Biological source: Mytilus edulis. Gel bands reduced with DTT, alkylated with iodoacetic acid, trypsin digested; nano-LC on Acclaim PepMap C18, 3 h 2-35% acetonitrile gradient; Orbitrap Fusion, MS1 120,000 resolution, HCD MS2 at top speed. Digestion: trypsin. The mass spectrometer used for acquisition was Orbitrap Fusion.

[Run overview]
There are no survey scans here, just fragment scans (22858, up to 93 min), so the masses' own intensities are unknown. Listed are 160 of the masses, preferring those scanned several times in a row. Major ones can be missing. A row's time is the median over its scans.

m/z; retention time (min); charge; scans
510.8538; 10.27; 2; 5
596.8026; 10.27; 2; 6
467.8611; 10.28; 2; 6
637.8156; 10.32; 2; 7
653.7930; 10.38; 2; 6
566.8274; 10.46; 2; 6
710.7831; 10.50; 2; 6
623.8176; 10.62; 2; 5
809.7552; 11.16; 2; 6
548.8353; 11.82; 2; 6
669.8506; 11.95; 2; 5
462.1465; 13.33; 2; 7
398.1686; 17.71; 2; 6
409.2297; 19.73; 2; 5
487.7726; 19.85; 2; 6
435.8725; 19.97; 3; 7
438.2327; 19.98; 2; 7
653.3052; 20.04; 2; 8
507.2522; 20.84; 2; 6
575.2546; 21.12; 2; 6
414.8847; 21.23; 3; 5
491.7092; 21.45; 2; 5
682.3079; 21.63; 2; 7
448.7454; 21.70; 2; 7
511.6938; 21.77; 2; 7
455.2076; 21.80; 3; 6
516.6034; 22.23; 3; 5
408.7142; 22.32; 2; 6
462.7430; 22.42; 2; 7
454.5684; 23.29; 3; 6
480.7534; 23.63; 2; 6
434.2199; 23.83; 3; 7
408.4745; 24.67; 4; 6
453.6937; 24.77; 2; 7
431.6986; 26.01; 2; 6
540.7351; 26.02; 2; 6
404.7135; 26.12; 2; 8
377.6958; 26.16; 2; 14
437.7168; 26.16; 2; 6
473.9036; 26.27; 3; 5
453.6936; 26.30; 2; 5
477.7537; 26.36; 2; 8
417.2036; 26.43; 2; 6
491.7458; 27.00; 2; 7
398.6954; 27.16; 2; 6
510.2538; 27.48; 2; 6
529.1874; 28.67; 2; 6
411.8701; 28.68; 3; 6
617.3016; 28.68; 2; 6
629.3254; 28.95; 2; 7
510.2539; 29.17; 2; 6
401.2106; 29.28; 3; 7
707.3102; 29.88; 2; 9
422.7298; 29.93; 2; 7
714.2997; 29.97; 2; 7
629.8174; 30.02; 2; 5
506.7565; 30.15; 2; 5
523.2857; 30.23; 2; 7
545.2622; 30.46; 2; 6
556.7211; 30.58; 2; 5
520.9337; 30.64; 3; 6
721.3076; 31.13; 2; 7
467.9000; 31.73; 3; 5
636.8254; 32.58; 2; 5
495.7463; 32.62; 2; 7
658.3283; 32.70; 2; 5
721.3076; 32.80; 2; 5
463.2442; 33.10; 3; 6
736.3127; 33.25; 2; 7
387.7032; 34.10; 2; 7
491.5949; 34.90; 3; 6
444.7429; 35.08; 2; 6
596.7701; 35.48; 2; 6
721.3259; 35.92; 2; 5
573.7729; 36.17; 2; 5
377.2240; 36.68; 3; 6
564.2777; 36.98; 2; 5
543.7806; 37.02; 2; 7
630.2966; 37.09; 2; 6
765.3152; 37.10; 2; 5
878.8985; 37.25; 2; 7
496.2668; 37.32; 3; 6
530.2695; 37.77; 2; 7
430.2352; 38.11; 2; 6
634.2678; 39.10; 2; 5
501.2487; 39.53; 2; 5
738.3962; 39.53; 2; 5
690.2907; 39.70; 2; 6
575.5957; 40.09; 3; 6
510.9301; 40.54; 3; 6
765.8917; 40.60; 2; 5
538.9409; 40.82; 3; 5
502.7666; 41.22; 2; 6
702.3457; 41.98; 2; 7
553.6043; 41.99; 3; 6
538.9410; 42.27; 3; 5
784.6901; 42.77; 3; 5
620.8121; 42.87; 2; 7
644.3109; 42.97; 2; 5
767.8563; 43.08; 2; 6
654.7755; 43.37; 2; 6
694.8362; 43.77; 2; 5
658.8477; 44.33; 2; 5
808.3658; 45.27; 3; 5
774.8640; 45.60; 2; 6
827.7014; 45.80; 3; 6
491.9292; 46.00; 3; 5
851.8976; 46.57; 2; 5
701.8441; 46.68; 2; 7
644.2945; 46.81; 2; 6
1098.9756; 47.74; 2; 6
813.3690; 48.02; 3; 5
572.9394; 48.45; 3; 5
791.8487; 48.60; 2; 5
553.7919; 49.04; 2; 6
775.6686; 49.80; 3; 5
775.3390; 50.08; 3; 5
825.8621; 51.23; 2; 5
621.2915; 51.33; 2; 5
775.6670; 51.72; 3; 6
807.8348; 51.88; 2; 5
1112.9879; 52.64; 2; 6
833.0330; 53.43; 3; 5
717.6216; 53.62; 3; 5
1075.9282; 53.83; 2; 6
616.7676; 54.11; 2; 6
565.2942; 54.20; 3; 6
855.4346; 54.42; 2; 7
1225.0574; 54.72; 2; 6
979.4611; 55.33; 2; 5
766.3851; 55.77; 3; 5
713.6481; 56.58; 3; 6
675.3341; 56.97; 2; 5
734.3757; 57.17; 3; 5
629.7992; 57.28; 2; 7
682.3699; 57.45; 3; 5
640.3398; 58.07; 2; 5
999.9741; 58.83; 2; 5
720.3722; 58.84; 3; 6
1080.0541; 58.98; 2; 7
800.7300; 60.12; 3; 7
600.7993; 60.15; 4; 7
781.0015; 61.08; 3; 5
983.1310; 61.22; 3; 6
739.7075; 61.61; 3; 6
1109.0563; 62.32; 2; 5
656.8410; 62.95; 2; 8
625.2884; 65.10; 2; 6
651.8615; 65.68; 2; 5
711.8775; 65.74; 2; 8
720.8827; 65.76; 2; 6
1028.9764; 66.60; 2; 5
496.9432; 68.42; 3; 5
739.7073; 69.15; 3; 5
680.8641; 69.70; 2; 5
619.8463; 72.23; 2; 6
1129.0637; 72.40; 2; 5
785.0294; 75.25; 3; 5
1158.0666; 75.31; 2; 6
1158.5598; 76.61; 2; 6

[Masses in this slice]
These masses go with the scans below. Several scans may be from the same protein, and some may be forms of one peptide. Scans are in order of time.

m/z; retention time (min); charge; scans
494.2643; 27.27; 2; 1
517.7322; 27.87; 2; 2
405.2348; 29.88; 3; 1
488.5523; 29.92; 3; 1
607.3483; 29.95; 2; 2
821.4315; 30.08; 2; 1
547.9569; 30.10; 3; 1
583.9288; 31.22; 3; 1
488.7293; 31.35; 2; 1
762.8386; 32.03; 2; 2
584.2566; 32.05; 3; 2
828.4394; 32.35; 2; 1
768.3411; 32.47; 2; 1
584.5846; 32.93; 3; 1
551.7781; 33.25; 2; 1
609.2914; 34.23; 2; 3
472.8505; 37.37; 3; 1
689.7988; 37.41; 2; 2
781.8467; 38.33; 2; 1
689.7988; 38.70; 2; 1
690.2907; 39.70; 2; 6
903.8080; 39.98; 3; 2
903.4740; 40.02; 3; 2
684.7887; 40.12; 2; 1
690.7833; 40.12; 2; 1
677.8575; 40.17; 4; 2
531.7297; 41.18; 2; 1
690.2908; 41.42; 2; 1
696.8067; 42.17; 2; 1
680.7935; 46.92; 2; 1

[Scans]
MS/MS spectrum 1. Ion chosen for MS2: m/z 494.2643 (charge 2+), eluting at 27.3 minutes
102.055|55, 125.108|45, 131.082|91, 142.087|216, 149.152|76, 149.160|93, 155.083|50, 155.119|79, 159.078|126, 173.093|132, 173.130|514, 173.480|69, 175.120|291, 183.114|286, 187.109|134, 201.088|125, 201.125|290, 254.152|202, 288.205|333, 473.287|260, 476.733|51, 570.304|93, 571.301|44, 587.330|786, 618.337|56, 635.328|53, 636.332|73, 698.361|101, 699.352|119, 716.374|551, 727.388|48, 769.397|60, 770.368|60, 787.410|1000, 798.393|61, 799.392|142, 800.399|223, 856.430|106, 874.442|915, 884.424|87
Match: LSAENGQLR
Chance of being right: 0.99
Source protein: Paramyosin (MEDL_24660, A0A8S3RM96)
Peak annotations: 175.120 (y1+) | 288.205 (y2+) | 473.287 (y4+) | 587.330 (y5+) | 716.374 (y6+) | 787.410 (y7+) | 874.442 (y8+) | 201.125 (b2+) | 570.304 (y5-NH3+) | 698.361 (y6-H2O+) | 699.352 (y6-NH3+) | 769.397 (y7-H2O+) | 856.430 (y8-H2O+) | 183.114 (b2-H2O+) | 254.152 (b3-H2O+) | 173.130 (a2+) | 131.082 (int(SA-CO)) | 159.078 (int(SA)) | 173.093 (int(AE-CO)) | 201.088 (int(AE)) | 102.055 (Imm-E)

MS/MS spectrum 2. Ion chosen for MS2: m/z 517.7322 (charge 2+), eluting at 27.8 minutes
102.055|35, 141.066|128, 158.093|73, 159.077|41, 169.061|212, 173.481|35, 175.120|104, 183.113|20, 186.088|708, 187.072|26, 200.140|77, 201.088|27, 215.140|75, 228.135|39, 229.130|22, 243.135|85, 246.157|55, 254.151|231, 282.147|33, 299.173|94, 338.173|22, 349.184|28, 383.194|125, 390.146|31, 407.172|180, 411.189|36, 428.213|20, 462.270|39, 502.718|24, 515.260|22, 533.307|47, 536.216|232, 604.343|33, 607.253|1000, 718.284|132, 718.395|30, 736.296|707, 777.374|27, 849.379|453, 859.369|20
Match: ANLEAEC[+58.0055]AR
Chance of being right: 0.99
Source protein: Paramyosin (MEDL_24660, A0A8S3RM96)
Peak annotations: 175.120 (y1+) | 246.157 (y2+) | 407.172 (y3+) | 536.216 (y4+) | 607.253 (y5+) | 736.296 (y6+) | 849.379 (y7+) | 186.088 (b2+) | 299.173 (b3+) | 428.213 (b4+) | 229.130 (y2-NH3+) | 390.146 (y3-NH3+) | 718.284 (y6-H2O+) | 169.061 (b2-NH3+) | 282.147 (b3-NH3+) | 411.189 (b4-NH3+) | 158.093 (a2+) | 200.140 (int(NL-CO)) | 201.088 (int(EA)) | 215.140 (int(LE-CO)) | 228.135 (int(NL)) | 243.135 (int(LE)) | 102.055 (Imm-E)

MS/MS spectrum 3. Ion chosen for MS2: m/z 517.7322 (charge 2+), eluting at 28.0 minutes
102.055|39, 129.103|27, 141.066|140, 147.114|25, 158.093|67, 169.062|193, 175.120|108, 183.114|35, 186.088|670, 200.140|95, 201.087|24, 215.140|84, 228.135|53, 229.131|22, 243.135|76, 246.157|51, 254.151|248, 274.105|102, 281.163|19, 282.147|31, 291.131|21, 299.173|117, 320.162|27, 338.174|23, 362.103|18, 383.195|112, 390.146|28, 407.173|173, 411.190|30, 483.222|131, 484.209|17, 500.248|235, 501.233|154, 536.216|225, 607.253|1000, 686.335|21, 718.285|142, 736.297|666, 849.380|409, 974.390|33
The same precursor as scan 2 and at about the same time. Recurring here: scan 2's b3+, y1+, y2+, y3+, y4+, y5+, y6+ and y7+.
Match: ANLEAEC[+58.0055]AR
Chance of being right: 0.99
Source protein: Paramyosin (MEDL_24660, A0A8S3RM96)
Peak annotations: 175.120 (y1+) | 246.157 (y2+) | 407.173 (y3+) | 536.216 (y4+) | 607.253 (y5+) | 736.297 (y6+) | 849.380 (y7+) | 186.088 (b2+) | 299.173 (b3+) | 229.131 (y2-NH3+) | 390.146 (y3-NH3+) | 718.285 (y6-H2O+) | 169.062 (b2-NH3+) | 281.163 (b3-H2O+) | 282.147 (b3-NH3+) | 411.190 (b4-NH3+) | 158.093 (a2+) | 200.140 (int(NL-CO)) | 201.087 (int(EA)) | 215.140 (int(LE-CO)) | 228.135 (int(NL)) | 243.135 (int(LE)) | 362.103 (int(AEC[+58.0055])) | 102.055 (Imm-E)

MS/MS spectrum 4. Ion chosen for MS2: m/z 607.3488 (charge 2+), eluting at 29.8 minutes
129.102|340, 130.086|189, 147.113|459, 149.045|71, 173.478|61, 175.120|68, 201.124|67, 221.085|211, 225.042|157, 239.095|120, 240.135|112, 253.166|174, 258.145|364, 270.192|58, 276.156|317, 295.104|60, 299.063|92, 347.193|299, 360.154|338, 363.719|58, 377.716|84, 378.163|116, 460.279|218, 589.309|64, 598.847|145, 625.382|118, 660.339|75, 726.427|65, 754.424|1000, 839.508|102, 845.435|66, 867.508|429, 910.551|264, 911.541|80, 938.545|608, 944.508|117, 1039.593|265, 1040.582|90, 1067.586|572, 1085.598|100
Match: LRVANAELAEK
Chance of being right: 0.99
Source protein: Paramyosin (MEDL_24660, A0A8S3RM96)
Peak annotations: 147.113 (y1+) | 276.156 (y2+) | 347.193 (y3+) | 460.279 (y4+) | 845.435 (y8+) | 944.508 (y9+) | 270.192 (b2+) | 625.382 (b6+) | 754.424 (b7+) | 377.716 (b7++) | 867.508 (b8+) | 938.545 (b9+) | 1067.586 (b10+) | 129.102 (y1-H2O+) | 130.086 (y1-NH3+) | 258.145 (y2-H2O+) | 253.166 (b2-NH3+) | 726.427 (a7+) | 839.508 (a8+) | 910.551 (a9+) | 1039.593 (a10+)

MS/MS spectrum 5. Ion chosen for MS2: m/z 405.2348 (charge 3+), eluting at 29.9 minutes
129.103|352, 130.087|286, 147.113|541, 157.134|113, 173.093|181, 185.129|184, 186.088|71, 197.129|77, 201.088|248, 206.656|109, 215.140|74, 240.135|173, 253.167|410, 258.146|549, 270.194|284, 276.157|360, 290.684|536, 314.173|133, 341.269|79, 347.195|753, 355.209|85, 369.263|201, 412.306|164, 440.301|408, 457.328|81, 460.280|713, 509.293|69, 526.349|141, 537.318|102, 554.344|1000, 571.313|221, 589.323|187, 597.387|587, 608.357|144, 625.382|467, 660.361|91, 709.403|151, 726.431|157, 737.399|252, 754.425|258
Same neutral mass as scan 4, in a different charge state and at about the same time. Recurring here: that scan's b2+, b6+, b7+, y1+, y2+, y3+ and y4+.
Match: LRVANAELAEK
Chance of being right: 0.99
Source protein: Paramyosin (MEDL_24660, A0A8S3RM96)
Peak annotations: 147.113 (y1+) | 276.157 (y2+) | 347.195 (y3+) | 460.280 (y4+) | 589.323 (y5+) | 660.361 (y6+) | 270.194 (b2+) | 369.263 (b3+) | 440.301 (b4+) | 554.344 (b5+) | 625.382 (b6+) | 754.425 (b7+) | 129.103 (y1-H2O+) | 130.087 (y1-NH3+) | 258.146 (y2-H2O+) | 571.313 (y5-H2O+) | 253.167 (b2-NH3+) | 537.318 (b5-NH3+) | 608.357 (b6-NH3+) | 737.399 (b7-NH3+) | 341.269 (a3+) | 412.306 (a4+) | 526.349 (a5+) | 597.387 (a6+) | 726.431 (a7+) | 157.134 (int(LA-CO)) | 173.093 (int(AE-CO)) | 185.129 (int(LA)) | 186.088 (int(AN)) | 201.088 (int(AE)) | 314.173 (int(AEL))

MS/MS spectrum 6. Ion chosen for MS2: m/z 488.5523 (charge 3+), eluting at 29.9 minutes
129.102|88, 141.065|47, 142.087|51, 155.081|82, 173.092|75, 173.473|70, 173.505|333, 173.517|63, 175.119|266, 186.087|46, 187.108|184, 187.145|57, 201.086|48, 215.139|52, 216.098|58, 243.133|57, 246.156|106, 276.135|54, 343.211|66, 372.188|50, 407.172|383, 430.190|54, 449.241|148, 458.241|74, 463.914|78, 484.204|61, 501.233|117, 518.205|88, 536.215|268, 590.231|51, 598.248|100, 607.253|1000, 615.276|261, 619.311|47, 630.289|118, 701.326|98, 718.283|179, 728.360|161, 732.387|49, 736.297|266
Against scan 2, the neutral mass is about 429.19 Da heavier. Recurring here: scan 2's y1+, y2+, y3+, y4+, y5+ and y6+. Moved by the same mass: scan 2's b2+ to 615.276 (b5+ here), b3+ to 728.360 (b6+ here).
Match: NEK[+58.0055]ANLEAEC[+58.0055]AR
Chance of being right: 0.70
Competing matches: anything else, probability 0.30
Source protein: Paramyosin (MEDL_24660, A0A8S3RM96), if the peptide is right
Peak annotations: 175.119 (y1+) | 246.156 (y2+) | 407.172 (y3+) | 536.215 (y4+) | 607.253 (y5+) | 736.297 (y6+) | 430.190 (b3+) | 501.233 (b4+) | 615.276 (b5+) | 728.360 (b6+) | 518.205 (y4-H2O+) | 590.231 (y5-NH3+) | 718.283 (y6-H2O+) | 484.204 (b4-NH3+) | 598.248 (b5-NH3+) | 216.098 (a2+) | 173.092 (int(EA-CO)) | 186.087 (int(AN)) | 201.086 (int(EA)) | 215.139 (int(LE-CO)) | 243.133 (int(LE)) | 372.188 (int(K[+58.0055]AN))

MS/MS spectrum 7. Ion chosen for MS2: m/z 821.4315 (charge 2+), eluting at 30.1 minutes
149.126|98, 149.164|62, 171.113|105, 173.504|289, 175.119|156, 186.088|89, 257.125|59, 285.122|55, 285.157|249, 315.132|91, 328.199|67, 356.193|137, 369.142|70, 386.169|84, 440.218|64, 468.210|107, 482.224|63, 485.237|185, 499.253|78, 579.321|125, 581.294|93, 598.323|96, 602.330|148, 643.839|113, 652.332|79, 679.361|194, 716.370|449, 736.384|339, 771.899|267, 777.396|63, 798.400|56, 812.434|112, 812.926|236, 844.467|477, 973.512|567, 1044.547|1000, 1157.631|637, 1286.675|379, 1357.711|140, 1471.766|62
Match: VANAELAEKNANLER
Chance of being right: 0.99
Source protein: Paramyosin (MEDL_24660, A0A8S3RM96)
Peak annotations: 175.119 (y1+) | 602.330 (y5+) | 716.370 (y6+) | 844.467 (y7+) | 973.512 (y8+) | 1044.547 (y9+) | 1157.631 (y10+) | 579.321 (y10++) | 1286.675 (y11+) | 643.839 (y11++) | 1357.711 (y12+) | 679.361 (y12++) | 1471.766 (y13+) | 736.384 (y13++) | 771.899 (y14++) | 171.113 (b2+) | 285.157 (b3+) | 356.193 (b4+) | 485.237 (b5+) | 598.323 (b6+) | 798.400 (b8+) | 468.210 (b5-NH3+) | 581.294 (b6-NH3+) | 652.332 (b7-NH3+) | 328.199 (a4+) | 812.434 (precursor-H2O++) | 812.926 (precursor-NH3++) | 186.088 (int(AN)) | 257.125 (int(ANA)) | 315.132 (int(NAE)) | 386.169 (int(ANAE))

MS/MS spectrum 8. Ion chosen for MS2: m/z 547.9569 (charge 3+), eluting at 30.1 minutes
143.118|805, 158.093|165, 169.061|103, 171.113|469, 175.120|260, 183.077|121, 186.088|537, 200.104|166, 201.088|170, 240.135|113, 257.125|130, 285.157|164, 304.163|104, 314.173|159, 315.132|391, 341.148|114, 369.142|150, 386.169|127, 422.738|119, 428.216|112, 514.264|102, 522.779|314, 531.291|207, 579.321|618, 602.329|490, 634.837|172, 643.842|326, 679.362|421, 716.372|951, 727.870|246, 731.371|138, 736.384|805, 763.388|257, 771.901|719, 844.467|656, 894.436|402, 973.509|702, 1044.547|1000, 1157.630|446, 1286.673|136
Same neutral mass as scan 7, at another charge and at about the same time. The peaks in common include scan 7's y9+, y10+, y10++, y11+, y11++, y12++, y13++ and y14++.
Match: VANAELAEKNANLER
Chance of being right: 0.99
Source protein: Paramyosin (MEDL_24660, A0A8S3RM96)
Peak annotations: 175.120 (y1+) | 304.163 (y2+) | 531.291 (y4+) | 602.329 (y5+) | 716.372 (y6+) | 844.467 (y7+) | 422.738 (y7++) | 973.509 (y8+) | 1044.547 (y9+) | 522.779 (y9++) | 1157.630 (y10+) | 579.321 (y10++) | 1286.673 (y11+) | 643.842 (y11++) | 679.362 (y12++) | 736.384 (y13++) | 771.901 (y14++) | 171.113 (b2+) | 285.157 (b3+) | 158.093 (y1-NH3+) | 514.264 (y4-NH3+) | 634.837 (y11-H2O++) | 727.870 (y13-NH3++) | 763.388 (y14-NH3++) | 143.118 (a2+) | 183.077 (int(AE-H2O)) | 186.088 (int(AN)) | 201.088 (int(AE)) | 257.125 (int(ANA)) | 314.173 (int(AEL)) | 315.132 (int(NAE)) | 386.169 (int(ANAE)) | 428.216 (int(NAEL))

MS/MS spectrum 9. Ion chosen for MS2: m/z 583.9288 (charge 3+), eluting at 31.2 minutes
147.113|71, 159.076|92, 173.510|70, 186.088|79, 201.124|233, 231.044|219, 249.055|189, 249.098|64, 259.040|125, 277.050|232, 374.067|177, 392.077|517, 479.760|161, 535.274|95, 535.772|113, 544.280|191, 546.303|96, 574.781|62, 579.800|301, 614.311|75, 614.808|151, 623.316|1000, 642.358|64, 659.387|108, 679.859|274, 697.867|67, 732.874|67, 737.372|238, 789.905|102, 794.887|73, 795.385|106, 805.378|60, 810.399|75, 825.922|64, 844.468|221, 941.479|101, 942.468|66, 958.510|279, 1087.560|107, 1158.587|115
Match: C[+58.0055]DDLSAENGQLRNEK
Chance of being right: 0.99
Source protein: Paramyosin (MEDL_24660, A0A8S3RM96)
Peak annotations: 147.113 (y1+) | 546.303 (y4+) | 659.387 (y5+) | 844.468 (y7+) | 958.510 (y8+) | 479.760 (y8++) | 1087.560 (y9+) | 544.280 (y9++) | 1158.587 (y10+) | 579.800 (y10++) | 623.316 (y11++) | 679.859 (y12++) | 737.372 (y13++) | 794.887 (y14++) | 277.050 (b2+) | 392.077 (b3+) | 642.358 (y5-NH3+) | 941.479 (y8-NH3+) | 535.274 (y9-H2O++) | 535.772 (y9-NH3++) | 614.311 (y11-H2O++) | 614.808 (y11-NH3++) | 259.040 (b2-H2O+) | 374.067 (b3-H2O+) | 249.055 (a2+) | 159.076 (int(SA)) | 186.088 (int(GQ)) | 201.124 (int(LS)) | 795.385 (y14++ isotope)

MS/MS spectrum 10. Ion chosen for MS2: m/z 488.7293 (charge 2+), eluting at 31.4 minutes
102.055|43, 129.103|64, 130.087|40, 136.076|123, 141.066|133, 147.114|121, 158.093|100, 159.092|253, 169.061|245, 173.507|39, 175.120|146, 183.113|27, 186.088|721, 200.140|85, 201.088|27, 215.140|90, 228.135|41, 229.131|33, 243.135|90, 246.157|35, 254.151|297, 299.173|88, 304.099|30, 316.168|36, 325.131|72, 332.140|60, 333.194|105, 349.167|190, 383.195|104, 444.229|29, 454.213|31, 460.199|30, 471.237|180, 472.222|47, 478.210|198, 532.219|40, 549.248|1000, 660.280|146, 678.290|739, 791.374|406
Compared with scan 2, this peptide measures about 58.01 Da lighter. The peaks in common include that scan's b2+, b3+, y1+ and y2+. Moved by the same mass: scan 2's y3+ to 349.167, y4+ to 478.210, y5+ to 549.248, y6+ to 678.290, y7+ to 791.374.
Match: ANLEAECAR
Chance of being right: 0.99
Source protein: Paramyosin (MEDL_24660, A0A8S3RM96)
Peak annotations: 175.120 (y1+) | 246.157 (y2+) | 349.167 (y3+) | 478.210 (y4+) | 549.248 (y5+) | 678.290 (y6+) | 791.374 (y7+) | 186.088 (b2+) | 299.173 (b3+) | 229.131 (y2-NH3+) | 332.140 (y3-NH3+) | 460.199 (y4-H2O+) | 532.219 (y5-NH3+) | 660.280 (y6-H2O+) | 169.061 (b2-NH3+) | 158.093 (a2+) | 200.140 (int(NL-CO)) | 201.088 (int(EA)) | 215.140 (int(LE-CO)) | 228.135 (int(NL)) | 243.135 (int(LE)) | 304.099 (int(AEC)) | 102.055 (Imm-E)

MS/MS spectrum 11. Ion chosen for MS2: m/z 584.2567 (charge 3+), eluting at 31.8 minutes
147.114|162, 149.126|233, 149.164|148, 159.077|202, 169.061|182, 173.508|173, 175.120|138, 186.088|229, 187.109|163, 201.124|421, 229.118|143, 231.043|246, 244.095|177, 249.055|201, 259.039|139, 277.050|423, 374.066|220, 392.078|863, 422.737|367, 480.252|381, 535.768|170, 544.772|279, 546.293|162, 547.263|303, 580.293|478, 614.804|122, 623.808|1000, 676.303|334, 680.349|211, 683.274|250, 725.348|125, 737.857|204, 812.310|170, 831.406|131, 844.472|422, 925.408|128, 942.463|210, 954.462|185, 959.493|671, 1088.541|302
Against scan 9, this peptide measures about 0.98 Da heavier. Shared peaks include that scan's b2+, b3+, y1+ and y7+. Shifted by that mass, divided by the ion's charge: scan 9's y8+ to 959.493, y8++ to 480.252, y9+ to 1088.541, y9++ to 544.772, y10++ to 580.293.
Match: C[+58.0055]DDLSAEN[+0.9840]GQLRNEK
Chance of being right: 0.99
Source protein: Paramyosin (MEDL_24660, A0A8S3RM96)
Peak annotations: 147.114 (y1+) | 844.472 (y7+) | 422.737 (y7++) | 959.493 (y8+) | 480.252 (y8++) | 1088.541 (y9+) | 544.772 (y9++) | 580.293 (y10++) | 623.808 (y11++) | 680.349 (y12++) | 737.857 (y13++) | 277.050 (b2+) | 392.078 (b3+) | 942.463 (y8-NH3+) | 535.768 (y9-H2O++) | 614.804 (y11-H2O++) | 259.039 (b2-H2O+) | 374.066 (b3-H2O+) | 249.055 (a2+) | 159.077 (int(SA)) | 186.088 (int(GQ)) | 201.124 (int(LS)) | 229.118 (int(DL)) | 244.095 (int(NE))

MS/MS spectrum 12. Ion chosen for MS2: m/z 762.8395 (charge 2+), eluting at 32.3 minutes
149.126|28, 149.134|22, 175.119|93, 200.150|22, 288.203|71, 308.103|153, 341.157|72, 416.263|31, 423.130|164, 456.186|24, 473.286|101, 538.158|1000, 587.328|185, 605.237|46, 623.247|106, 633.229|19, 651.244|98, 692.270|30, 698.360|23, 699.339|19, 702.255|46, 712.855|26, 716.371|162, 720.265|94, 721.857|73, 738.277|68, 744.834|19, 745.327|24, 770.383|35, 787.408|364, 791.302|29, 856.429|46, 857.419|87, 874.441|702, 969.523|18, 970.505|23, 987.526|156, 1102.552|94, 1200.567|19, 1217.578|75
Relative to scan 1, the neutral mass is about 537.15 Da heavier. Shared peaks include that scan's y1+, y2+, y4+, y5+, y6+, y7+ and y8+. Shifted by that mass: that scan's b2+ to 738.277 (b6+ here).
Match: RC[+47.9847]DDLSAENGQLR
Chance of being right: 0.85
Competing matches: anything else, probability 0.15
Source protein: Paramyosin (MEDL_24660, A0A8S3RM96)
Peak annotations: 175.119 (y1+) | 288.203 (y2+) | 416.263 (y3+) | 473.286 (y4+) | 587.328 (y5+) | 716.371 (y6+) | 787.408 (y7+) | 874.441 (y8+) | 987.526 (y9+) | 1102.552 (y10+) | 1217.578 (y11+) | 308.103 (b2+) | 423.130 (b3+) | 538.158 (b4+) | 651.244 (b5+) | 738.277 (b6+) | 698.360 (y6-H2O+) | 699.339 (y6-NH3+) | 770.383 (y7-NH3+) | 856.429 (y8-H2O+) | 857.419 (y8-NH3+) | 969.523 (y9-H2O+) | 970.505 (y9-NH3+) | 633.229 (b5-H2O+) | 720.265 (b6-H2O+) | 791.302 (b7-H2O+) | 623.247 (a5+)

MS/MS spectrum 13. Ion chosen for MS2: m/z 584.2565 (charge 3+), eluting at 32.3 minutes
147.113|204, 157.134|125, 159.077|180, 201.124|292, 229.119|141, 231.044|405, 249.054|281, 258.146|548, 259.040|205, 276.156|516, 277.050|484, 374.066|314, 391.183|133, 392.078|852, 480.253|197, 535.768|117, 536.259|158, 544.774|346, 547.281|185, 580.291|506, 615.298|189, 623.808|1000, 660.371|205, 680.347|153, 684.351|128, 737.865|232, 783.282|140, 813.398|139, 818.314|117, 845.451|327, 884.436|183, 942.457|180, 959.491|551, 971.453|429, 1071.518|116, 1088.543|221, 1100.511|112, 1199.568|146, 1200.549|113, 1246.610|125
The same precursor as scan 11. A modification may sit on another residue here, which would move the fragments between the two sites. Shared peaks include that scan's y8+, y8++, y9+, y9++, y10++, y11++, y12++ and y13++.
Match: C[+58.0055]DDLSAENGQLRN[+0.9840]EK
Chance of being right: 0.99
Source protein: Paramyosin (MEDL_24660, A0A8S3RM96)
Peak annotations: 147.113 (y1+) | 276.156 (y2+) | 391.183 (y3+) | 547.281 (y4+) | 660.371 (y5+) | 845.451 (y7+) | 959.491 (y8+) | 480.253 (y8++) | 1088.543 (y9+) | 544.774 (y9++) | 580.291 (y10++) | 1246.610 (y11+) | 623.808 (y11++) | 680.347 (y12++) | 737.865 (y13++) | 277.050 (b2+) | 392.078 (b3+) | 258.146 (y2-H2O+) | 942.457 (y8-NH3+) | 1071.518 (y9-NH3+) | 535.768 (y9-H2O++) | 536.259 (y9-NH3++) | 615.298 (y11-NH3++) | 259.040 (b2-H2O+) | 374.066 (b3-H2O+) | 249.054 (a2+) | 159.077 (int(SA)) | 201.124 (int(LS)) | 229.119 (int(DL))

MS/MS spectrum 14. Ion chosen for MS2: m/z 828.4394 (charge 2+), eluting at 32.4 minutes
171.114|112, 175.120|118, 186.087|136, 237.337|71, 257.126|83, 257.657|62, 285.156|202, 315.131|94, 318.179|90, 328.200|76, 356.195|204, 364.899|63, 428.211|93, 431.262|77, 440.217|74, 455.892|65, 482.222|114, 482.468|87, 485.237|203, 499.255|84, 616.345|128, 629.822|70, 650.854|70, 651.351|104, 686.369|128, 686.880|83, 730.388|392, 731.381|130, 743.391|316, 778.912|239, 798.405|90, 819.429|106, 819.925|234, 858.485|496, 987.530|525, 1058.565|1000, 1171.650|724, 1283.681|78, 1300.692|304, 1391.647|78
Relative to scan 8, this peptide measures about 14.02 Da heavier. The peaks in common include scan 8's b2+, b3+ and y1+. Moved by the same mass: scan 8's y2+ to 318.179, y5+ to 616.345, y6+ to 730.388, y7+ to 858.485, y8+ to 987.530.
Match: VANAELAEKNANLE[+14.0157]R
Chance of being right: 0.90
Source protein: Paramyosin (MEDL_24660, A0A8S3RM96)
Peak annotations: 175.120 (y1+) | 318.179 (y2+) | 431.262 (y3+) | 616.345 (y5+) | 730.388 (y6+) | 858.485 (y7+) | 987.530 (y8+) | 1058.565 (y9+) | 1171.650 (y10+) | 1300.692 (y11+) | 650.854 (y11++) | 686.369 (y12++) | 743.391 (y13++) | 778.912 (y14++) | 171.114 (b2+) | 285.156 (b3+) | 356.195 (b4+) | 485.237 (b5+) | 798.405 (b8+) | 651.351 (b7-H2O+) | 328.200 (a4+) | 819.925 (precursor-NH3++) | 186.087 (int(AN)) | 257.126 (int(ANA)) | 315.131 (int(NAE))

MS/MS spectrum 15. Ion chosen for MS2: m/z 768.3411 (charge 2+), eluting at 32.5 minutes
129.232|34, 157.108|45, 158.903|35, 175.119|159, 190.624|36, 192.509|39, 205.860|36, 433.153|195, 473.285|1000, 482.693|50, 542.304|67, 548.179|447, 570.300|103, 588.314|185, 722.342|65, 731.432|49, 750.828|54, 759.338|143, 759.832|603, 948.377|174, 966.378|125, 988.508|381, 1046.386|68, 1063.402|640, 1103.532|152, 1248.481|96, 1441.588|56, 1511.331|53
Match: RC[+58.0055]DDLSAEN[+0.9840]GQLR
Chance of being right: 0.99
Source protein: Paramyosin (MEDL_24660, A0A8S3RM96)
Peak annotations: 175.119 (y1+) | 473.285 (y4+) | 588.314 (y5+) | 988.508 (y9+) | 1103.532 (y10+) | 433.153 (b3+) | 548.179 (b4+) | 948.377 (b8+) | 1063.402 (b9+) | 1248.481 (b11+) | 157.108 (y1-H2O+) | 1046.386 (b9-NH3+) | 759.338 (precursor-H2O++) | 759.832 (precursor-NH3++)

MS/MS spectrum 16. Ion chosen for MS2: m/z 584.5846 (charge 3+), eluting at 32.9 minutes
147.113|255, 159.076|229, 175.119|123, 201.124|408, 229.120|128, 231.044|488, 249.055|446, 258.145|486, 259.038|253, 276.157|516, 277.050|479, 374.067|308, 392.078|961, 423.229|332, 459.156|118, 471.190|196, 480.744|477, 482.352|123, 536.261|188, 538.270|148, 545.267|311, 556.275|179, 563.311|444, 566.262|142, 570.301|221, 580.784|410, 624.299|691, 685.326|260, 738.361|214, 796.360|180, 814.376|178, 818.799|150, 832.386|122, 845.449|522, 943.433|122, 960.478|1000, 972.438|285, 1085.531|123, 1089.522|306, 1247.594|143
Relative to scan 11, this peptide measures about 0.98 Da heavier. Shared peaks include that scan's b2+, b3+ and y1+. Shifted by that mass, divided by the ion's charge: that scan's y7+ to 845.449, y7++ to 423.229, y8+ to 960.478, y8++ to 480.744, y9+ to 1089.522.
Match: C[+58.0055]DDLSAEN[+0.9840]GQLRN[+0.9840]EK
Chance of being right: 0.95
Source protein: Paramyosin (MEDL_24660, A0A8S3RM96)
Peak annotations: 147.113 (y1+) | 276.157 (y2+) | 845.449 (y7+) | 423.229 (y7++) | 960.478 (y8+) | 480.744 (y8++) | 1089.522 (y9+) | 545.267 (y9++) | 580.784 (y10++) | 1247.594 (y11+) | 624.299 (y11++) | 738.361 (y13++) | 277.050 (b2+) | 392.078 (b3+) | 258.145 (y2-H2O+) | 536.261 (y9-H2O++) | 259.038 (b2-H2O+) | 374.067 (b3-H2O+) | 249.055 (a2+) | 159.076 (int(SA)) | 201.124 (int(LS)) | 229.120 (int(DL))

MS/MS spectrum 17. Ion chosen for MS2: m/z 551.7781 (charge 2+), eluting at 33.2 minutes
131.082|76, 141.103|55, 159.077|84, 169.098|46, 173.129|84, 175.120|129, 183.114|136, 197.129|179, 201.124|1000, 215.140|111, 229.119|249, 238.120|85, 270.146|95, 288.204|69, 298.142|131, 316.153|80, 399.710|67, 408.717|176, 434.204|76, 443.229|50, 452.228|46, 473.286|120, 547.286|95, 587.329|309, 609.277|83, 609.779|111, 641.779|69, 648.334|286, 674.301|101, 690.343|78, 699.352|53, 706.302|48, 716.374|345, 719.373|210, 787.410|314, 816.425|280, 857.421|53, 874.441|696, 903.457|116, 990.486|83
Relative to scan 1, this peptide measures about 115.03 Da heavier. Shared peaks include that scan's y1+, y2+, y4+, y5+, y6+, y7+ and y8+. Moved by the same mass: scan 1's b2+ to 316.153 (b3+ here).
Match: DLSAENGQLR
Chance of being right: 0.99
Source protein: Paramyosin (MEDL_24660, A0A8S3RM96)
Peak annotations: 175.120 (y1+) | 288.204 (y2+) | 473.286 (y4+) | 587.329 (y5+) | 716.374 (y6+) | 787.410 (y7+) | 874.441 (y8+) | 229.119 (b2+) | 316.153 (b3+) | 699.352 (y6-NH3+) | 857.421 (y8-NH3+) | 298.142 (b3-H2O+) | 201.124 (a2+) | 131.082 (int(SA-CO)) | 159.077 (int(SA))

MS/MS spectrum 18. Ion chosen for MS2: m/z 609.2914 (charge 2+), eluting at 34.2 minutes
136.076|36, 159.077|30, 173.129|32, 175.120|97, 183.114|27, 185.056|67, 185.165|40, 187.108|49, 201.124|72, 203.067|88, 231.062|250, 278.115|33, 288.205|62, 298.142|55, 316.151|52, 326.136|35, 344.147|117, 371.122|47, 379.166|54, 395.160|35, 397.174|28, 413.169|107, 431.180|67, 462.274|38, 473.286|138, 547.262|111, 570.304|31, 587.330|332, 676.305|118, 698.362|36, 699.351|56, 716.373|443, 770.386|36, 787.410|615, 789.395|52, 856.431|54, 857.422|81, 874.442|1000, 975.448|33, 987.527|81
Compared with scan 17, this peptide measures about 115.03 Da heavier. Shared peaks include scan 17's y1+, y2+, y4+, y5+, y6+, y7+ and y8+. Shifted by that mass: scan 17's b2+ to 344.147 (b3+ here), b3+ to 431.180 (b4+ here).
Match: DDLSAENGQLR
Chance of being right: 0.99
Source protein: Paramyosin (MEDL_24660, A0A8S3RM96)
Peak annotations: 175.120 (y1+) | 288.205 (y2+) | 473.286 (y4+) | 587.330 (y5+) | 716.373 (y6+) | 787.410 (y7+) | 874.442 (y8+) | 987.527 (y9+) | 231.062 (b2+) | 344.147 (b3+) | 431.180 (b4+) | 570.304 (y5-NH3+) | 698.362 (y6-H2O+) | 699.351 (y6-NH3+) | 770.386 (y7-NH3+) | 856.431 (y8-H2O+) | 857.422 (y8-NH3+) | 326.136 (b3-H2O+) | 413.169 (b4-H2O+) | 203.067 (a2+) | 316.151 (a3+) | 159.077 (int(SA)) | 173.129 (int(LS-CO)) | 183.114 (int(LS-H2O)) | 201.124 (int(LS))

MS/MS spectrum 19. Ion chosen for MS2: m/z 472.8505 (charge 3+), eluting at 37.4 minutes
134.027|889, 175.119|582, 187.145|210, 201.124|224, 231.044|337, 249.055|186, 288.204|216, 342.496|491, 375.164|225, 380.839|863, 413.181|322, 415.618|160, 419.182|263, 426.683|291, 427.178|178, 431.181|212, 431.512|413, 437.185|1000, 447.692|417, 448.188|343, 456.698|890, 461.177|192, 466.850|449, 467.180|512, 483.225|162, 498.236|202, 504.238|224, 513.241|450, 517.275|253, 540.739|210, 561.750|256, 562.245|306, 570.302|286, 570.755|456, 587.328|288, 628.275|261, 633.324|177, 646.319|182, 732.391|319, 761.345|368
Against scan 18, the neutral mass is about 198.96 Da heavier. Shared peaks include scan 18's y1+, y2+ and y5+.
Match: C[+58.0055]DDLSAENGQLR with a calcium ion in place of two protons (+37.947 Da); the site is not settled
Chance of being right: 0.90
Source protein: Paramyosin (MEDL_24660, A0A8S3RM96)
Peak annotations: 175.119 (y1+) | 288.204 (y2+) | 587.328 (y5+) | 413.181 (y7++) | 456.698 (y8++) | 513.241 (y9++) | 342.496 (y9+++) | 570.755 (y10++) | 380.839 (y10+++) | 419.182 (y11+++) | 570.302 (y5-NH3+) | 447.692 (y8-H2O++) | 448.188 (y8-NH3++) | 504.238 (y9-H2O++) | 561.750 (y10-H2O++) | 562.245 (y10-NH3++) | 134.027 (a1+) | 249.055 (a2+) | 466.850 (precursor-H2O+++) | 467.180 (precursor-NH3+++) | 201.124 (int(LS)) | 431.181 (int(DDLS))

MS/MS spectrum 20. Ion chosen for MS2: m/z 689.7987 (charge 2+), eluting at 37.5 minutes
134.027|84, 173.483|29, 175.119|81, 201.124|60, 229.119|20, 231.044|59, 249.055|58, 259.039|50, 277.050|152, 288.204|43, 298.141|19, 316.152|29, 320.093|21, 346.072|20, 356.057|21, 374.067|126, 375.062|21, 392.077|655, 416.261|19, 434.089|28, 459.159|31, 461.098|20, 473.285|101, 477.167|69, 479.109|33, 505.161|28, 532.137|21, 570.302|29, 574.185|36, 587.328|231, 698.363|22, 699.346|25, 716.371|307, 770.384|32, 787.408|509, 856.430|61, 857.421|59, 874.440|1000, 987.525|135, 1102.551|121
Compared with scan 19, this peptide measures about 37.95 Da lighter. The peaks in common include that scan's y1+, y2+ and y5+.
Match: C[+58.0055]DDLSAENGQLR
Chance of being right: 0.99
Source protein: Paramyosin (MEDL_24660, A0A8S3RM96)
Peak annotations: 175.119 (y1+) | 288.204 (y2+) | 416.261 (y3+) | 473.285 (y4+) | 587.328 (y5+) | 716.371 (y6+) | 787.408 (y7+) | 874.440 (y8+) | 987.525 (y9+) | 1102.551 (y10+) | 277.050 (b2+) | 392.077 (b3+) | 505.161 (b4+) | 570.302 (y5-NH3+) | 698.363 (y6-H2O+) | 699.346 (y6-NH3+) | 770.384 (y7-NH3+) | 856.430 (y8-H2O+) | 857.421 (y8-NH3+) | 259.039 (b2-H2O+) | 374.067 (b3-H2O+) | 574.185 (b5-H2O+) | 134.027 (a1+) | 249.055 (a2+) | 477.167 (a4+) | 201.124 (int(LS)) | 229.119 (int(DL)) | 298.141 (int(DLS-H2O)) | 316.152 (int(DLS))

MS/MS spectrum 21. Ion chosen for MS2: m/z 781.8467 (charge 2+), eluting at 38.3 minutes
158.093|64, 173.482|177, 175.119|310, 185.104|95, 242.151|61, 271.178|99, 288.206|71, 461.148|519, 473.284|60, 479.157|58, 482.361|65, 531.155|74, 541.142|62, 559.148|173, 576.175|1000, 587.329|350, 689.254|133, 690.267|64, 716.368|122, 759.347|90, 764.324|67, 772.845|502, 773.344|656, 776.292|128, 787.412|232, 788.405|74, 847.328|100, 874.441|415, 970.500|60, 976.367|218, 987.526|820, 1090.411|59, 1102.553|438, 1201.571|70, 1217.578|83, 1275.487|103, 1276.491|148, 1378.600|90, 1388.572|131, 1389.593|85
Relative to scan 15, this peptide measures about 27.01 Da heavier. Recurring here: that scan's y1+ and y4+. Moved by the same mass: that scan's b9+ to 1090.411, b11+ to 1275.487.
Match: [+27.9949]-RC[+58.0055]DDLSAENGQLR
Chance of being right: 0.90
Source protein: Paramyosin (MEDL_24660, A0A8S3RM96)
Peak annotations: 175.119 (y1+) | 288.206 (y2+) | 473.284 (y4+) | 587.329 (y5+) | 716.368 (y6+) | 787.412 (y7+) | 874.441 (y8+) | 987.526 (y9+) | 1102.553 (y10+) | 1217.578 (y11+) | 1378.600 (y12+) | 185.104 (b1+) | 461.148 (b3+) | 576.175 (b4+) | 689.254 (b5+) | 776.292 (b6+) | 847.328 (b7+) | 976.367 (b8+) | 1090.411 (b9+) | 1275.487 (b11+) | 1388.572 (b12+) | 158.093 (y1-NH3+) | 271.178 (y2-NH3+) | 970.500 (y9-NH3+) | 559.148 (b4-NH3+) | 772.845 (precursor-H2O++) | 773.344 (precursor-NH3++) | 242.151 (int(QL)) | 1276.491 (b11+ isotope)

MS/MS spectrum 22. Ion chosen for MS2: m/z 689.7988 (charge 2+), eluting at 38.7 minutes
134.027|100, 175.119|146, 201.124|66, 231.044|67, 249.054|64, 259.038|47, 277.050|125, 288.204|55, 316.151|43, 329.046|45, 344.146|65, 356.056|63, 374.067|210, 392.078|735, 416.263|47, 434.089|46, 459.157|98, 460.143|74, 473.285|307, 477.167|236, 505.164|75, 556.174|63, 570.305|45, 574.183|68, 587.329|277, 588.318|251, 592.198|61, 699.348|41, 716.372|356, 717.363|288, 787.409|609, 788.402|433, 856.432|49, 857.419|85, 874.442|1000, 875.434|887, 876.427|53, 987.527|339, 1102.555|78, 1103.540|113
Same precursor as scan 20. The peaks in common include that scan's y3+, y4+, y5+, y6+, y7+, y8+, y9+ and y10+.
Match: C[+58.0055]DDLSAENGQLR
Chance of being right: 0.99
Source protein: Paramyosin (MEDL_24660, A0A8S3RM96)
Peak annotations: 175.119 (y1+) | 288.204 (y2+) | 416.263 (y3+) | 473.285 (y4+) | 587.329 (y5+) | 716.372 (y6+) | 787.409 (y7+) | 874.442 (y8+) | 987.527 (y9+) | 1102.555 (y10+) | 277.050 (b2+) | 392.078 (b3+) | 505.164 (b4+) | 592.198 (b5+) | 570.305 (y5-NH3+) | 699.348 (y6-NH3+) | 856.432 (y8-H2O+) | 857.419 (y8-NH3+) | 259.038 (b2-H2O+) | 374.067 (b3-H2O+) | 574.183 (b5-H2O+) | 134.027 (a1+) | 249.054 (a2+) | 477.167 (a4+) | 201.124 (int(LS)) | 316.151 (int(DLS)) | 344.146 (int(DDL))

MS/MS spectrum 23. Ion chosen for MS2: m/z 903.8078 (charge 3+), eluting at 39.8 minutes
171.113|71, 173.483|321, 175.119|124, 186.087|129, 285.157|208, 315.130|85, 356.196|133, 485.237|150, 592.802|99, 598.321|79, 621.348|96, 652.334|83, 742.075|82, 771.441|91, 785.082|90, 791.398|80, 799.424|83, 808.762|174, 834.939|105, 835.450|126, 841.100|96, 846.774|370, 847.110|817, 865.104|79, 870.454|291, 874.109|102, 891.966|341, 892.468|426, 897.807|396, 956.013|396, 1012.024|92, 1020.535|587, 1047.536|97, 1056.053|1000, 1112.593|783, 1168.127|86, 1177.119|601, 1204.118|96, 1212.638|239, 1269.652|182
Match: VANAELAEKNANLERENAGLQNALR selected as M+1
Chance of being right: 0.99
Source protein: Paramyosin (MEDL_24660, A0A8S3RM96)
Peak annotations: 175.119 (y1+) | 771.441 (y7+) | 621.348 (y11++) | 799.424 (y14++) | 834.939 (y15++) | 891.966 (y16++) | 956.013 (y17++) | 1020.535 (y18++) | 1056.053 (y19++) | 1112.593 (y20++) | 1177.119 (y21++) | 1212.638 (y22++) | 808.762 (y22+++) | 1269.652 (y23++) | 846.774 (y23+++) | 870.454 (y24+++) | 171.113 (b2+) | 285.157 (b3+) | 356.196 (b4+) | 485.237 (b5+) | 598.321 (b6+) | 1012.024 (y18-NH3++) | 1047.536 (y19-NH3++) | 1204.118 (y22-NH3++) | 652.334 (b7-NH3+) | 897.807 (precursor-NH3+++) | 186.087 (int(AN)) | 315.130 (int(NAE)) | 847.110 (y23+++ isotope) | 892.468 (y16++ isotope)

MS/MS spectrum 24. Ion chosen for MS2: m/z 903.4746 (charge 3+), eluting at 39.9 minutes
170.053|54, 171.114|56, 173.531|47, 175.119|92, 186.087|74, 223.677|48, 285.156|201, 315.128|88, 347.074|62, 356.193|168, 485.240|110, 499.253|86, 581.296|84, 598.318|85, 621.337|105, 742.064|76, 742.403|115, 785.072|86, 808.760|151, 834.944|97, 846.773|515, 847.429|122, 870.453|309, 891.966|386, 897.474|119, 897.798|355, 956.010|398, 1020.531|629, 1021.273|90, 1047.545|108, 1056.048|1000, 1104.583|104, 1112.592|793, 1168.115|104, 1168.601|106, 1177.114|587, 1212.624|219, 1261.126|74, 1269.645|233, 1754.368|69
Compared with scan 8, the neutral mass is about 1066.55 Da heavier. Recurring here: that scan's b2+, b3+ and y1+. Shifted by that mass, divided by the ion's charge: that scan's y7++ to 956.010 (y17++ here), y9++ to 1056.048 (y19++ here), y10++ to 1112.592 (y20++ here), y11++ to 1177.114 (y21++ here), y12++ to 1212.624 (y22++ here).
Match: VANAELAEKNANLERENAGLQNALR
Chance of being right: 0.99
Source protein: Paramyosin (MEDL_24660, A0A8S3RM96)
Peak annotations: 175.119 (y1+) | 621.337 (y11++) | 742.403 (y13++) | 834.944 (y15++) | 891.966 (y16++) | 956.010 (y17++) | 1020.531 (y18++) | 1056.048 (y19++) | 1112.592 (y20++) | 1177.114 (y21++) | 1212.624 (y22++) | 808.760 (y22+++) | 1269.645 (y23++) | 846.773 (y23+++) | 870.453 (y24+++) | 171.114 (b2+) | 285.156 (b3+) | 356.193 (b4+) | 485.240 (b5+) | 598.318 (b6+) | 1047.545 (y19-NH3++) | 1168.115 (y21-H2O++) | 1168.601 (y21-NH3++) | 1261.126 (y23-NH3++) | 581.296 (b6-NH3+) | 897.474 (precursor-H2O+++) | 897.798 (precursor-NH3+++) | 186.087 (int(AN)) | 315.128 (int(NAE))

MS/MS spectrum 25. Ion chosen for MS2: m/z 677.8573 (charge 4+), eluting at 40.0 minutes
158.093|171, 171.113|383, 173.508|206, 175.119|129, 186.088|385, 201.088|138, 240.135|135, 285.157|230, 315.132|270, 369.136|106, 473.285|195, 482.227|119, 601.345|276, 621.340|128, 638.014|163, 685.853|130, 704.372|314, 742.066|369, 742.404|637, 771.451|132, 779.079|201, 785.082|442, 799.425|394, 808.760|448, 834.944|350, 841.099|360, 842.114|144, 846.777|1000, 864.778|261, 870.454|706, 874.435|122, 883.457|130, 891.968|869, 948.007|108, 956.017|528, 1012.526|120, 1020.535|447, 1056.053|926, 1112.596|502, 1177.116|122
The same neutral mass as scan 24, at another charge and at about the same time. The peaks in common include that scan's y17++, y18++, y19++, y20++, y21++, y22+++, y23+++ and y24+++.
Match: VANAELAEKNANLERENAGLQNALR
Chance of being right: 0.99
Source protein: Paramyosin (MEDL_24660, A0A8S3RM96)
Peak annotations: 175.119 (y1+) | 473.285 (y4+) | 601.345 (y5+) | 771.451 (y7+) | 621.340 (y11++) | 742.404 (y13++) | 799.425 (y14++) | 834.944 (y15++) | 891.968 (y16++) | 956.017 (y17++) | 1020.535 (y18++) | 1056.053 (y19++) | 704.372 (y19+++) | 1112.596 (y20++) | 742.066 (y20+++) | 1177.116 (y21++) | 785.082 (y21+++) | 808.760 (y22+++) | 846.777 (y23+++) | 870.454 (y24+++) | 171.113 (b2+) | 285.157 (b3+) | 158.093 (y1-NH3+) | 883.457 (y16-NH3++) | 186.088 (int(AN)) | 201.088 (int(AE)) | 315.132 (int(NAE))

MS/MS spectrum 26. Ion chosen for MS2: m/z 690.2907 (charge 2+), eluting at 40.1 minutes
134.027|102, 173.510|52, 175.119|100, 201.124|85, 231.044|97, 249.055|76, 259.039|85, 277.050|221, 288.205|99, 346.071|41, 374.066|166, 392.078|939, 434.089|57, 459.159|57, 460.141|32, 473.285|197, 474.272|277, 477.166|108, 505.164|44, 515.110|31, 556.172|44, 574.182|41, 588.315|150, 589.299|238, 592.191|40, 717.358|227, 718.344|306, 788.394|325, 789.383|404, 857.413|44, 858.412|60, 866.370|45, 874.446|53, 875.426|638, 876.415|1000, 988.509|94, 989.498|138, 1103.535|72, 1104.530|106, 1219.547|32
Compared with scan 22, this peptide measures about 0.98 Da heavier. Shared peaks include that scan's b2+, b3+, b4+, b5+, y1+, y2+ and y4+. Moved by the same mass: scan 22's y5+ to 588.315, y6+ to 717.358, y7+ to 788.394, y8+ to 875.426, y9+ to 988.509.
Match: C[+58.0055]DDLSAEN[+0.9840]GQLR
Chance of being right: 0.95
Competing matches: C[+58.0055]DDLSAENGQ[+0.9840]LR, probability 0.05
Same sequence; the site is what is uncertain.
Source protein: Paramyosin (MEDL_24660, A0A8S3RM96)
Peak annotations (top candidate): 175.119 (y1+) | 288.205 (y2+) | 473.285 (y4+) | 588.315 (y5+) | 717.358 (y6+) | 788.394 (y7+) | 875.426 (y8+) | 988.509 (y9+) | 1103.535 (y10+) | 277.050 (b2+) | 392.078 (b3+) | 505.164 (b4+) | 592.191 (b5+) | 857.413 (y8-H2O+) | 259.039 (b2-H2O+) | 374.066 (b3-H2O+) | 574.182 (b5-H2O+) | 134.027 (a1+) | 249.055 (a2+) | 477.166 (a4+) | 201.124 (int(LS))

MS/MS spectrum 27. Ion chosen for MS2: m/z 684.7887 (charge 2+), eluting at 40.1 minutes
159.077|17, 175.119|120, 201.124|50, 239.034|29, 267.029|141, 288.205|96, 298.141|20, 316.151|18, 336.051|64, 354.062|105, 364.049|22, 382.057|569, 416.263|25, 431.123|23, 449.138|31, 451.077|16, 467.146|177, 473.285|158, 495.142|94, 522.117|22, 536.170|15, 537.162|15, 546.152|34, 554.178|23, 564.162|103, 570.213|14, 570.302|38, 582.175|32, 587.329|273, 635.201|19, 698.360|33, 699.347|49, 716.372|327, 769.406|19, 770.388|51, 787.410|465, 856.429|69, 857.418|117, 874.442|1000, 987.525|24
Compared with scan 20, this peptide measures about 10.02 Da lighter. The peaks in common include that scan's y2+, y3+, y4+, y5+, y6+, y7+, y8+ and y9+. Shifted by that mass: that scan's b2+ to 267.029, b3+ to 382.057, b4+ to 495.142.
Match: C[+47.9847]DDLSAENGQLR
Chance of being right: 0.85
Competing matches: anything else, probability 0.15
Source protein: Paramyosin (MEDL_24660, A0A8S3RM96)
Peak annotations: 175.119 (y1+) | 288.205 (y2+) | 416.263 (y3+) | 473.285 (y4+) | 587.329 (y5+) | 716.372 (y6+) | 787.410 (y7+) | 874.442 (y8+) | 987.525 (y9+) | 267.029 (b2+) | 382.057 (b3+) | 495.142 (b4+) | 582.175 (b5+) | 570.302 (y5-NH3+) | 698.360 (y6-H2O+) | 699.347 (y6-NH3+) | 769.406 (y7-H2O+) | 770.388 (y7-NH3+) | 856.429 (y8-H2O+) | 857.418 (y8-NH3+) | 364.049 (b3-H2O+) | 564.162 (b5-H2O+) | 635.201 (b6-H2O+) | 239.034 (a2+) | 354.062 (a3+) | 467.146 (a4+) | 554.178 (a5+) | 159.077 (int(SA)) | 201.124 (int(LS)) | 298.141 (int(DLS-H2O)) | 316.151 (int(DLS))

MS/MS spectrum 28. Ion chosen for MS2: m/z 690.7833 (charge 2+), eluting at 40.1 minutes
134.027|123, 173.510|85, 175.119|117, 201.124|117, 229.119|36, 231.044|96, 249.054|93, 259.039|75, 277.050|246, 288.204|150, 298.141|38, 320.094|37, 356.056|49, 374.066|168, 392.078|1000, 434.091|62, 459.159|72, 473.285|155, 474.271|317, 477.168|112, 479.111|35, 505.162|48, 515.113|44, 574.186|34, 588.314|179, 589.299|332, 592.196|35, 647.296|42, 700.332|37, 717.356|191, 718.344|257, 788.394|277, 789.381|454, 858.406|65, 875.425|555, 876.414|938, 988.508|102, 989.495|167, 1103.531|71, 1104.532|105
Relative to scan 26, this peptide measures about 0.99 Da heavier. The peaks in common include that scan's b2+, b3+, b4+, b5+, y1+ and y2+. Shifted by that mass: scan 26's y4+ to 474.271, y5+ to 589.299, y6+ to 718.344, y7+ to 789.381, y8+ to 876.414.
Match: C[+58.0055]DDLSAEN[+0.9840]GQ[+0.9840]LR
Chance of being right: 0.95
Source protein: Paramyosin (MEDL_24660, A0A8S3RM96)
Peak annotations: 175.119 (y1+) | 288.204 (y2+) | 474.271 (y4+) | 589.299 (y5+) | 718.344 (y6+) | 789.381 (y7+) | 876.414 (y8+) | 989.495 (y9+) | 1104.532 (y10+) | 277.050 (b2+) | 392.078 (b3+) | 505.162 (b4+) | 592.196 (b5+) | 700.332 (y6-H2O+) | 858.406 (y8-H2O+) | 259.039 (b2-H2O+) | 374.066 (b3-H2O+) | 574.186 (b5-H2O+) | 134.027 (a1+) | 249.054 (a2+) | 477.168 (a4+) | 201.124 (int(LS)) | 229.119 (int(DL))

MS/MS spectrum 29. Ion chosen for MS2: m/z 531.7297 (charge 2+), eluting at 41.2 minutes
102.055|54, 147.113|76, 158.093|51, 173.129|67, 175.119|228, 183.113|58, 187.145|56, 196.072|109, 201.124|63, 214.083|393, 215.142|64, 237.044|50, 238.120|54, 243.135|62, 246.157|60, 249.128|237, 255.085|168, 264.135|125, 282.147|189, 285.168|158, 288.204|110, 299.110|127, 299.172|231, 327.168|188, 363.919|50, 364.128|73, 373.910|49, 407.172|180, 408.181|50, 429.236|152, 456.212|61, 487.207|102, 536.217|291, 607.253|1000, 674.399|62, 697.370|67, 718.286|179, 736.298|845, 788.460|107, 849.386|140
Compared with scan 2, the neutral mass is about 27.99 Da heavier. Shared peaks include scan 2's y1+, y2+, y3+, y4+, y5+, y6+ and y7+. Shifted by that mass: that scan's b2+ to 214.083, b3+ to 327.168, b4+ to 456.212.
Match: [+27.9949]-ANLEAEC[+58.0055]AR
Chance of being right: 0.90
Source protein: Paramyosin (MEDL_24660, A0A8S3RM96)
Peak annotations: 175.119 (y1+) | 246.157 (y2+) | 407.172 (y3+) | 536.217 (y4+) | 607.253 (y5+) | 736.298 (y6+) | 849.386 (y7+) | 214.083 (b2+) | 327.168 (b3+) | 456.212 (b4+) | 158.093 (y1-NH3+) | 718.286 (y6-H2O+) | 196.072 (b2-H2O+) | 299.172 (a3+) | 215.142 (int(LE-CO)) | 243.135 (int(LE)) | 102.055 (Imm-E)

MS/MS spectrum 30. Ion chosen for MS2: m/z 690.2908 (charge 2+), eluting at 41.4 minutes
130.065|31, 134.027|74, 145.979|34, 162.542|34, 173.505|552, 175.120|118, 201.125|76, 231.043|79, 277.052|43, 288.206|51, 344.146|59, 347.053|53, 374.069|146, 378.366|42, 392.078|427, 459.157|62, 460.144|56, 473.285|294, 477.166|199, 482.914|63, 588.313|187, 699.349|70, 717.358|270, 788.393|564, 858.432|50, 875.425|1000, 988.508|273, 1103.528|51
The same precursor as scan 26. The peaks in common include scan 26's y2+, y4+, y5+, y6+, y7+, y8+, y9+ and y10+.
Match: C[+58.0055]DDLSAEN[+0.9840]GQLR
Chance of being right: 0.99
Source protein: Paramyosin (MEDL_24660, A0A8S3RM96)
Peak annotations: 175.120 (y1+) | 288.206 (y2+) | 473.285 (y4+) | 588.313 (y5+) | 717.358 (y6+) | 788.393 (y7+) | 875.425 (y8+) | 988.508 (y9+) | 1103.528 (y10+) | 277.052 (b2+) | 392.078 (b3+) | 699.349 (y6-H2O+) | 374.069 (b3-H2O+) | 134.027 (a1+) | 201.125 (int(LS)) | 344.146 (int(DDL))

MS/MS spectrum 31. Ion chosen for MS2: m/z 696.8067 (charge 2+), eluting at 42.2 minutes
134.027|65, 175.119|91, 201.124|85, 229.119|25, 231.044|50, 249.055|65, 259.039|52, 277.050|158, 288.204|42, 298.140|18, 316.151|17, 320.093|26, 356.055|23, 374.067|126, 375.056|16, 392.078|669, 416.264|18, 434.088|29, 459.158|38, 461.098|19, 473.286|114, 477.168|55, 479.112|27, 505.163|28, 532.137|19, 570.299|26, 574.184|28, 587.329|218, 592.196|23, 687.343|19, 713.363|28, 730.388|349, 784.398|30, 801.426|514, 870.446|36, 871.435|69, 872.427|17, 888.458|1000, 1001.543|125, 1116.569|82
Relative to scan 22, the neutral mass is about 14.02 Da heavier. Shared peaks include scan 22's b3+, b4+, b5+, y1+, y2+, y3+, y4+ and y5+. Moved by the same mass: that scan's y6+ to 730.388, y7+ to 801.426, y8+ to 888.458, y9+ to 1001.543, y10+ to 1116.569.
Match: C[+58.0055]DDLSAE[+14.0157]NGQLR
Chance of being right: 0.90
Source protein: Paramyosin (MEDL_24660, A0A8S3RM96)
Peak annotations: 175.119 (y1+) | 288.204 (y2+) | 416.264 (y3+) | 473.286 (y4+) | 587.329 (y5+) | 730.388 (y6+) | 801.426 (y7+) | 888.458 (y8+) | 1001.543 (y9+) | 1116.569 (y10+) | 277.050 (b2+) | 392.078 (b3+) | 505.163 (b4+) | 592.196 (b5+) | 570.299 (y5-NH3+) | 713.363 (y6-NH3+) | 784.398 (y7-NH3+) | 870.446 (y8-H2O+) | 871.435 (y8-NH3+) | 259.039 (b2-H2O+) | 374.067 (b3-H2O+) | 574.184 (b5-H2O+) | 134.027 (a1+) | 249.055 (a2+) | 477.168 (a4+) | 201.124 (int(LS)) | 229.119 (int(DL)) | 298.140 (int(DLS-H2O)) | 316.151 (int(DLS))

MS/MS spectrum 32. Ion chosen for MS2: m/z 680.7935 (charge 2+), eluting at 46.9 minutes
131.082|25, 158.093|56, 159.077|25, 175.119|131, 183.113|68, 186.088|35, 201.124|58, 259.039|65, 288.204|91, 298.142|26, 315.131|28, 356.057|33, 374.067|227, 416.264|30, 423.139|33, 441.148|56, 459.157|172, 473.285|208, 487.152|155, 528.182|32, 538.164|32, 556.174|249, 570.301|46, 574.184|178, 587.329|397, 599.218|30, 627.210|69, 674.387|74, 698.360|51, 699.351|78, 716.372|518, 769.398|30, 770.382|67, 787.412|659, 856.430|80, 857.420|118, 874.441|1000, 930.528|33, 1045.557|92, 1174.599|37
Compared with scan 20, the neutral mass is about 18.01 Da lighter. The peaks in common include that scan's y1+, y2+, y3+, y4+, y5+, y6+, y7+ and y8+. Shifted by that mass: that scan's b2+ to 259.039, b3+ to 374.067, b4+ to 487.152.
Match: C[+58.0055]D[-18.0106]DLSAENGQLR
Chance of being right: 0.80
Competing matches: C[+58.0055]DD[-18.0106]LSAENGQLR, probability 0.10
Same sequence; the site is what is uncertain.
Source protein: Paramyosin (MEDL_24660, A0A8S3RM96)
Peak annotations (top candidate): 175.119 (y1+) | 288.204 (y2+) | 416.264 (y3+) | 473.285 (y4+) | 587.329 (y5+) | 716.372 (y6+) | 787.412 (y7+) | 874.441 (y8+) | 259.039 (b2+) | 374.067 (b3+) | 487.152 (b4+) | 574.184 (b5+) | 158.093 (y1-NH3+) | 570.301 (y5-NH3+) | 698.360 (y6-H2O+) | 699.351 (y6-NH3+) | 769.398 (y7-H2O+) | 770.382 (y7-NH3+) | 856.430 (y8-H2O+) | 857.420 (y8-NH3+) | 356.057 (b3-H2O+) | 556.174 (b5-H2O+) | 627.210 (b6-H2O+) | 459.157 (a4+) | 131.082 (int(SA-CO)) | 159.077 (int(SA)) | 183.113 (int(LS-H2O)) | 186.088 (int(GQ)) | 201.124 (int(LS)) | 315.131 (int(AEN))

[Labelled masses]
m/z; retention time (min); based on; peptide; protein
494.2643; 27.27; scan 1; LSAENGQLR; Paramyosin (A0A8S3RM96)
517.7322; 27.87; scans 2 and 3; ANLEAEC[+58.0055]AR; Paramyosin (A0A8S3RM96)
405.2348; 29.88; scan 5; LRVANAELAEK; Paramyosin (A0A8S3RM96)
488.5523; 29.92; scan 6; NEK[+58.0055]ANLEAEC[+58.0055]AR (uncertain); Paramyosin (A0A8S3RM96), if the peptide is right
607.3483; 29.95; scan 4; LRVANAELAEK; Paramyosin (A0A8S3RM96)
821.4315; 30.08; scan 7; VANAELAEKNANLER; Paramyosin (A0A8S3RM96)
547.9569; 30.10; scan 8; VANAELAEKNANLER; Paramyosin (A0A8S3RM96)
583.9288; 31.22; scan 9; C[+58.0055]DDLSAENGQLRNEK; Paramyosin (A0A8S3RM96)
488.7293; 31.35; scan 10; ANLEAECAR; Paramyosin (A0A8S3RM96)
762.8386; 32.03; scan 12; RC[+47.9847]DDLSAENGQLR; Paramyosin (A0A8S3RM96)
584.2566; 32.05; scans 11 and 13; C[+58.0055]DDLSAEN[+0.9840]GQLRNEK; Paramyosin (A0A8S3RM96)
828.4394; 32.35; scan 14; VANAELAEKNANLE[+14.0157]R; Paramyosin (A0A8S3RM96)
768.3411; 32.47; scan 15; RC[+58.0055]DDLSAEN[+0.9840]GQLR; Paramyosin (A0A8S3RM96)
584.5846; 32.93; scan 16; C[+58.0055]DDLSAEN[+0.9840]GQLRN[+0.9840]EK; Paramyosin (A0A8S3RM96)
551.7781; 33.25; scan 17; DLSAENGQLR; Paramyosin (A0A8S3RM96)
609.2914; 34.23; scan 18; DDLSAENGQLR; Paramyosin (A0A8S3RM96)
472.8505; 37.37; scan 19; C[+58.0055]DDLSAENGQLR, carrying a calcium ion in place of two protons (+37.947 Da) at an undetermined site; Paramyosin (A0A8S3RM96)
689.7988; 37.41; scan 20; C[+58.0055]DDLSAENGQLR; Paramyosin (A0A8S3RM96)
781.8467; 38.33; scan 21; [+27.9949]-RC[+58.0055]DDLSAENGQLR; Paramyosin (A0A8S3RM96)
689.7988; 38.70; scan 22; C[+58.0055]DDLSAENGQLR; Paramyosin (A0A8S3RM96)
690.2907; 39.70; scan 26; C[+58.0055]DDLSAEN[+0.9840]GQLR (site uncertain); Paramyosin (A0A8S3RM96)
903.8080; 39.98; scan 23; VANAELAEKNANLERENAGLQNALR selected as M+1; Paramyosin (A0A8S3RM96)
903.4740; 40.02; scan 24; VANAELAEKNANLERENAGLQNALR; Paramyosin (A0A8S3RM96)
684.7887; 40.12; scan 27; C[+47.9847]DDLSAENGQLR; Paramyosin (A0A8S3RM96)
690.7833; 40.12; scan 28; C[+58.0055]DDLSAEN[+0.9840]GQ[+0.9840]LR; Paramyosin (A0A8S3RM96)
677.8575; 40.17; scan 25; VANAELAEKNANLERENAGLQNALR; Paramyosin (A0A8S3RM96)
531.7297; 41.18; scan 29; [+27.9949]-ANLEAEC[+58.0055]AR; Paramyosin (A0A8S3RM96)
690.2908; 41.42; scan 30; C[+58.0055]DDLSAEN[+0.9840]GQLR; Paramyosin (A0A8S3RM96)
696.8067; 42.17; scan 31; C[+58.0055]DDLSAE[+14.0157]NGQLR; Paramyosin (A0A8S3RM96)
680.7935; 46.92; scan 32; C[+58.0055]D[-18.0106]DLSAENGQLR (site uncertain); Paramyosin (A0A8S3RM96)

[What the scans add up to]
- Scans 1, 2, 3, 4, 5, 7, 8, 9, 10, 11, 12, 13, 14, 15, 16, 17, 18, 19, 20, 21, 22, 23, 24, 25, 26, 27, 28, 29, 30, 31 and 32: 10 peptides of Paramyosin (MEDL_24660, A0A8S3RM96). These scans cover residues 385-436 of its 869 residues. Scan 6 may belong here too.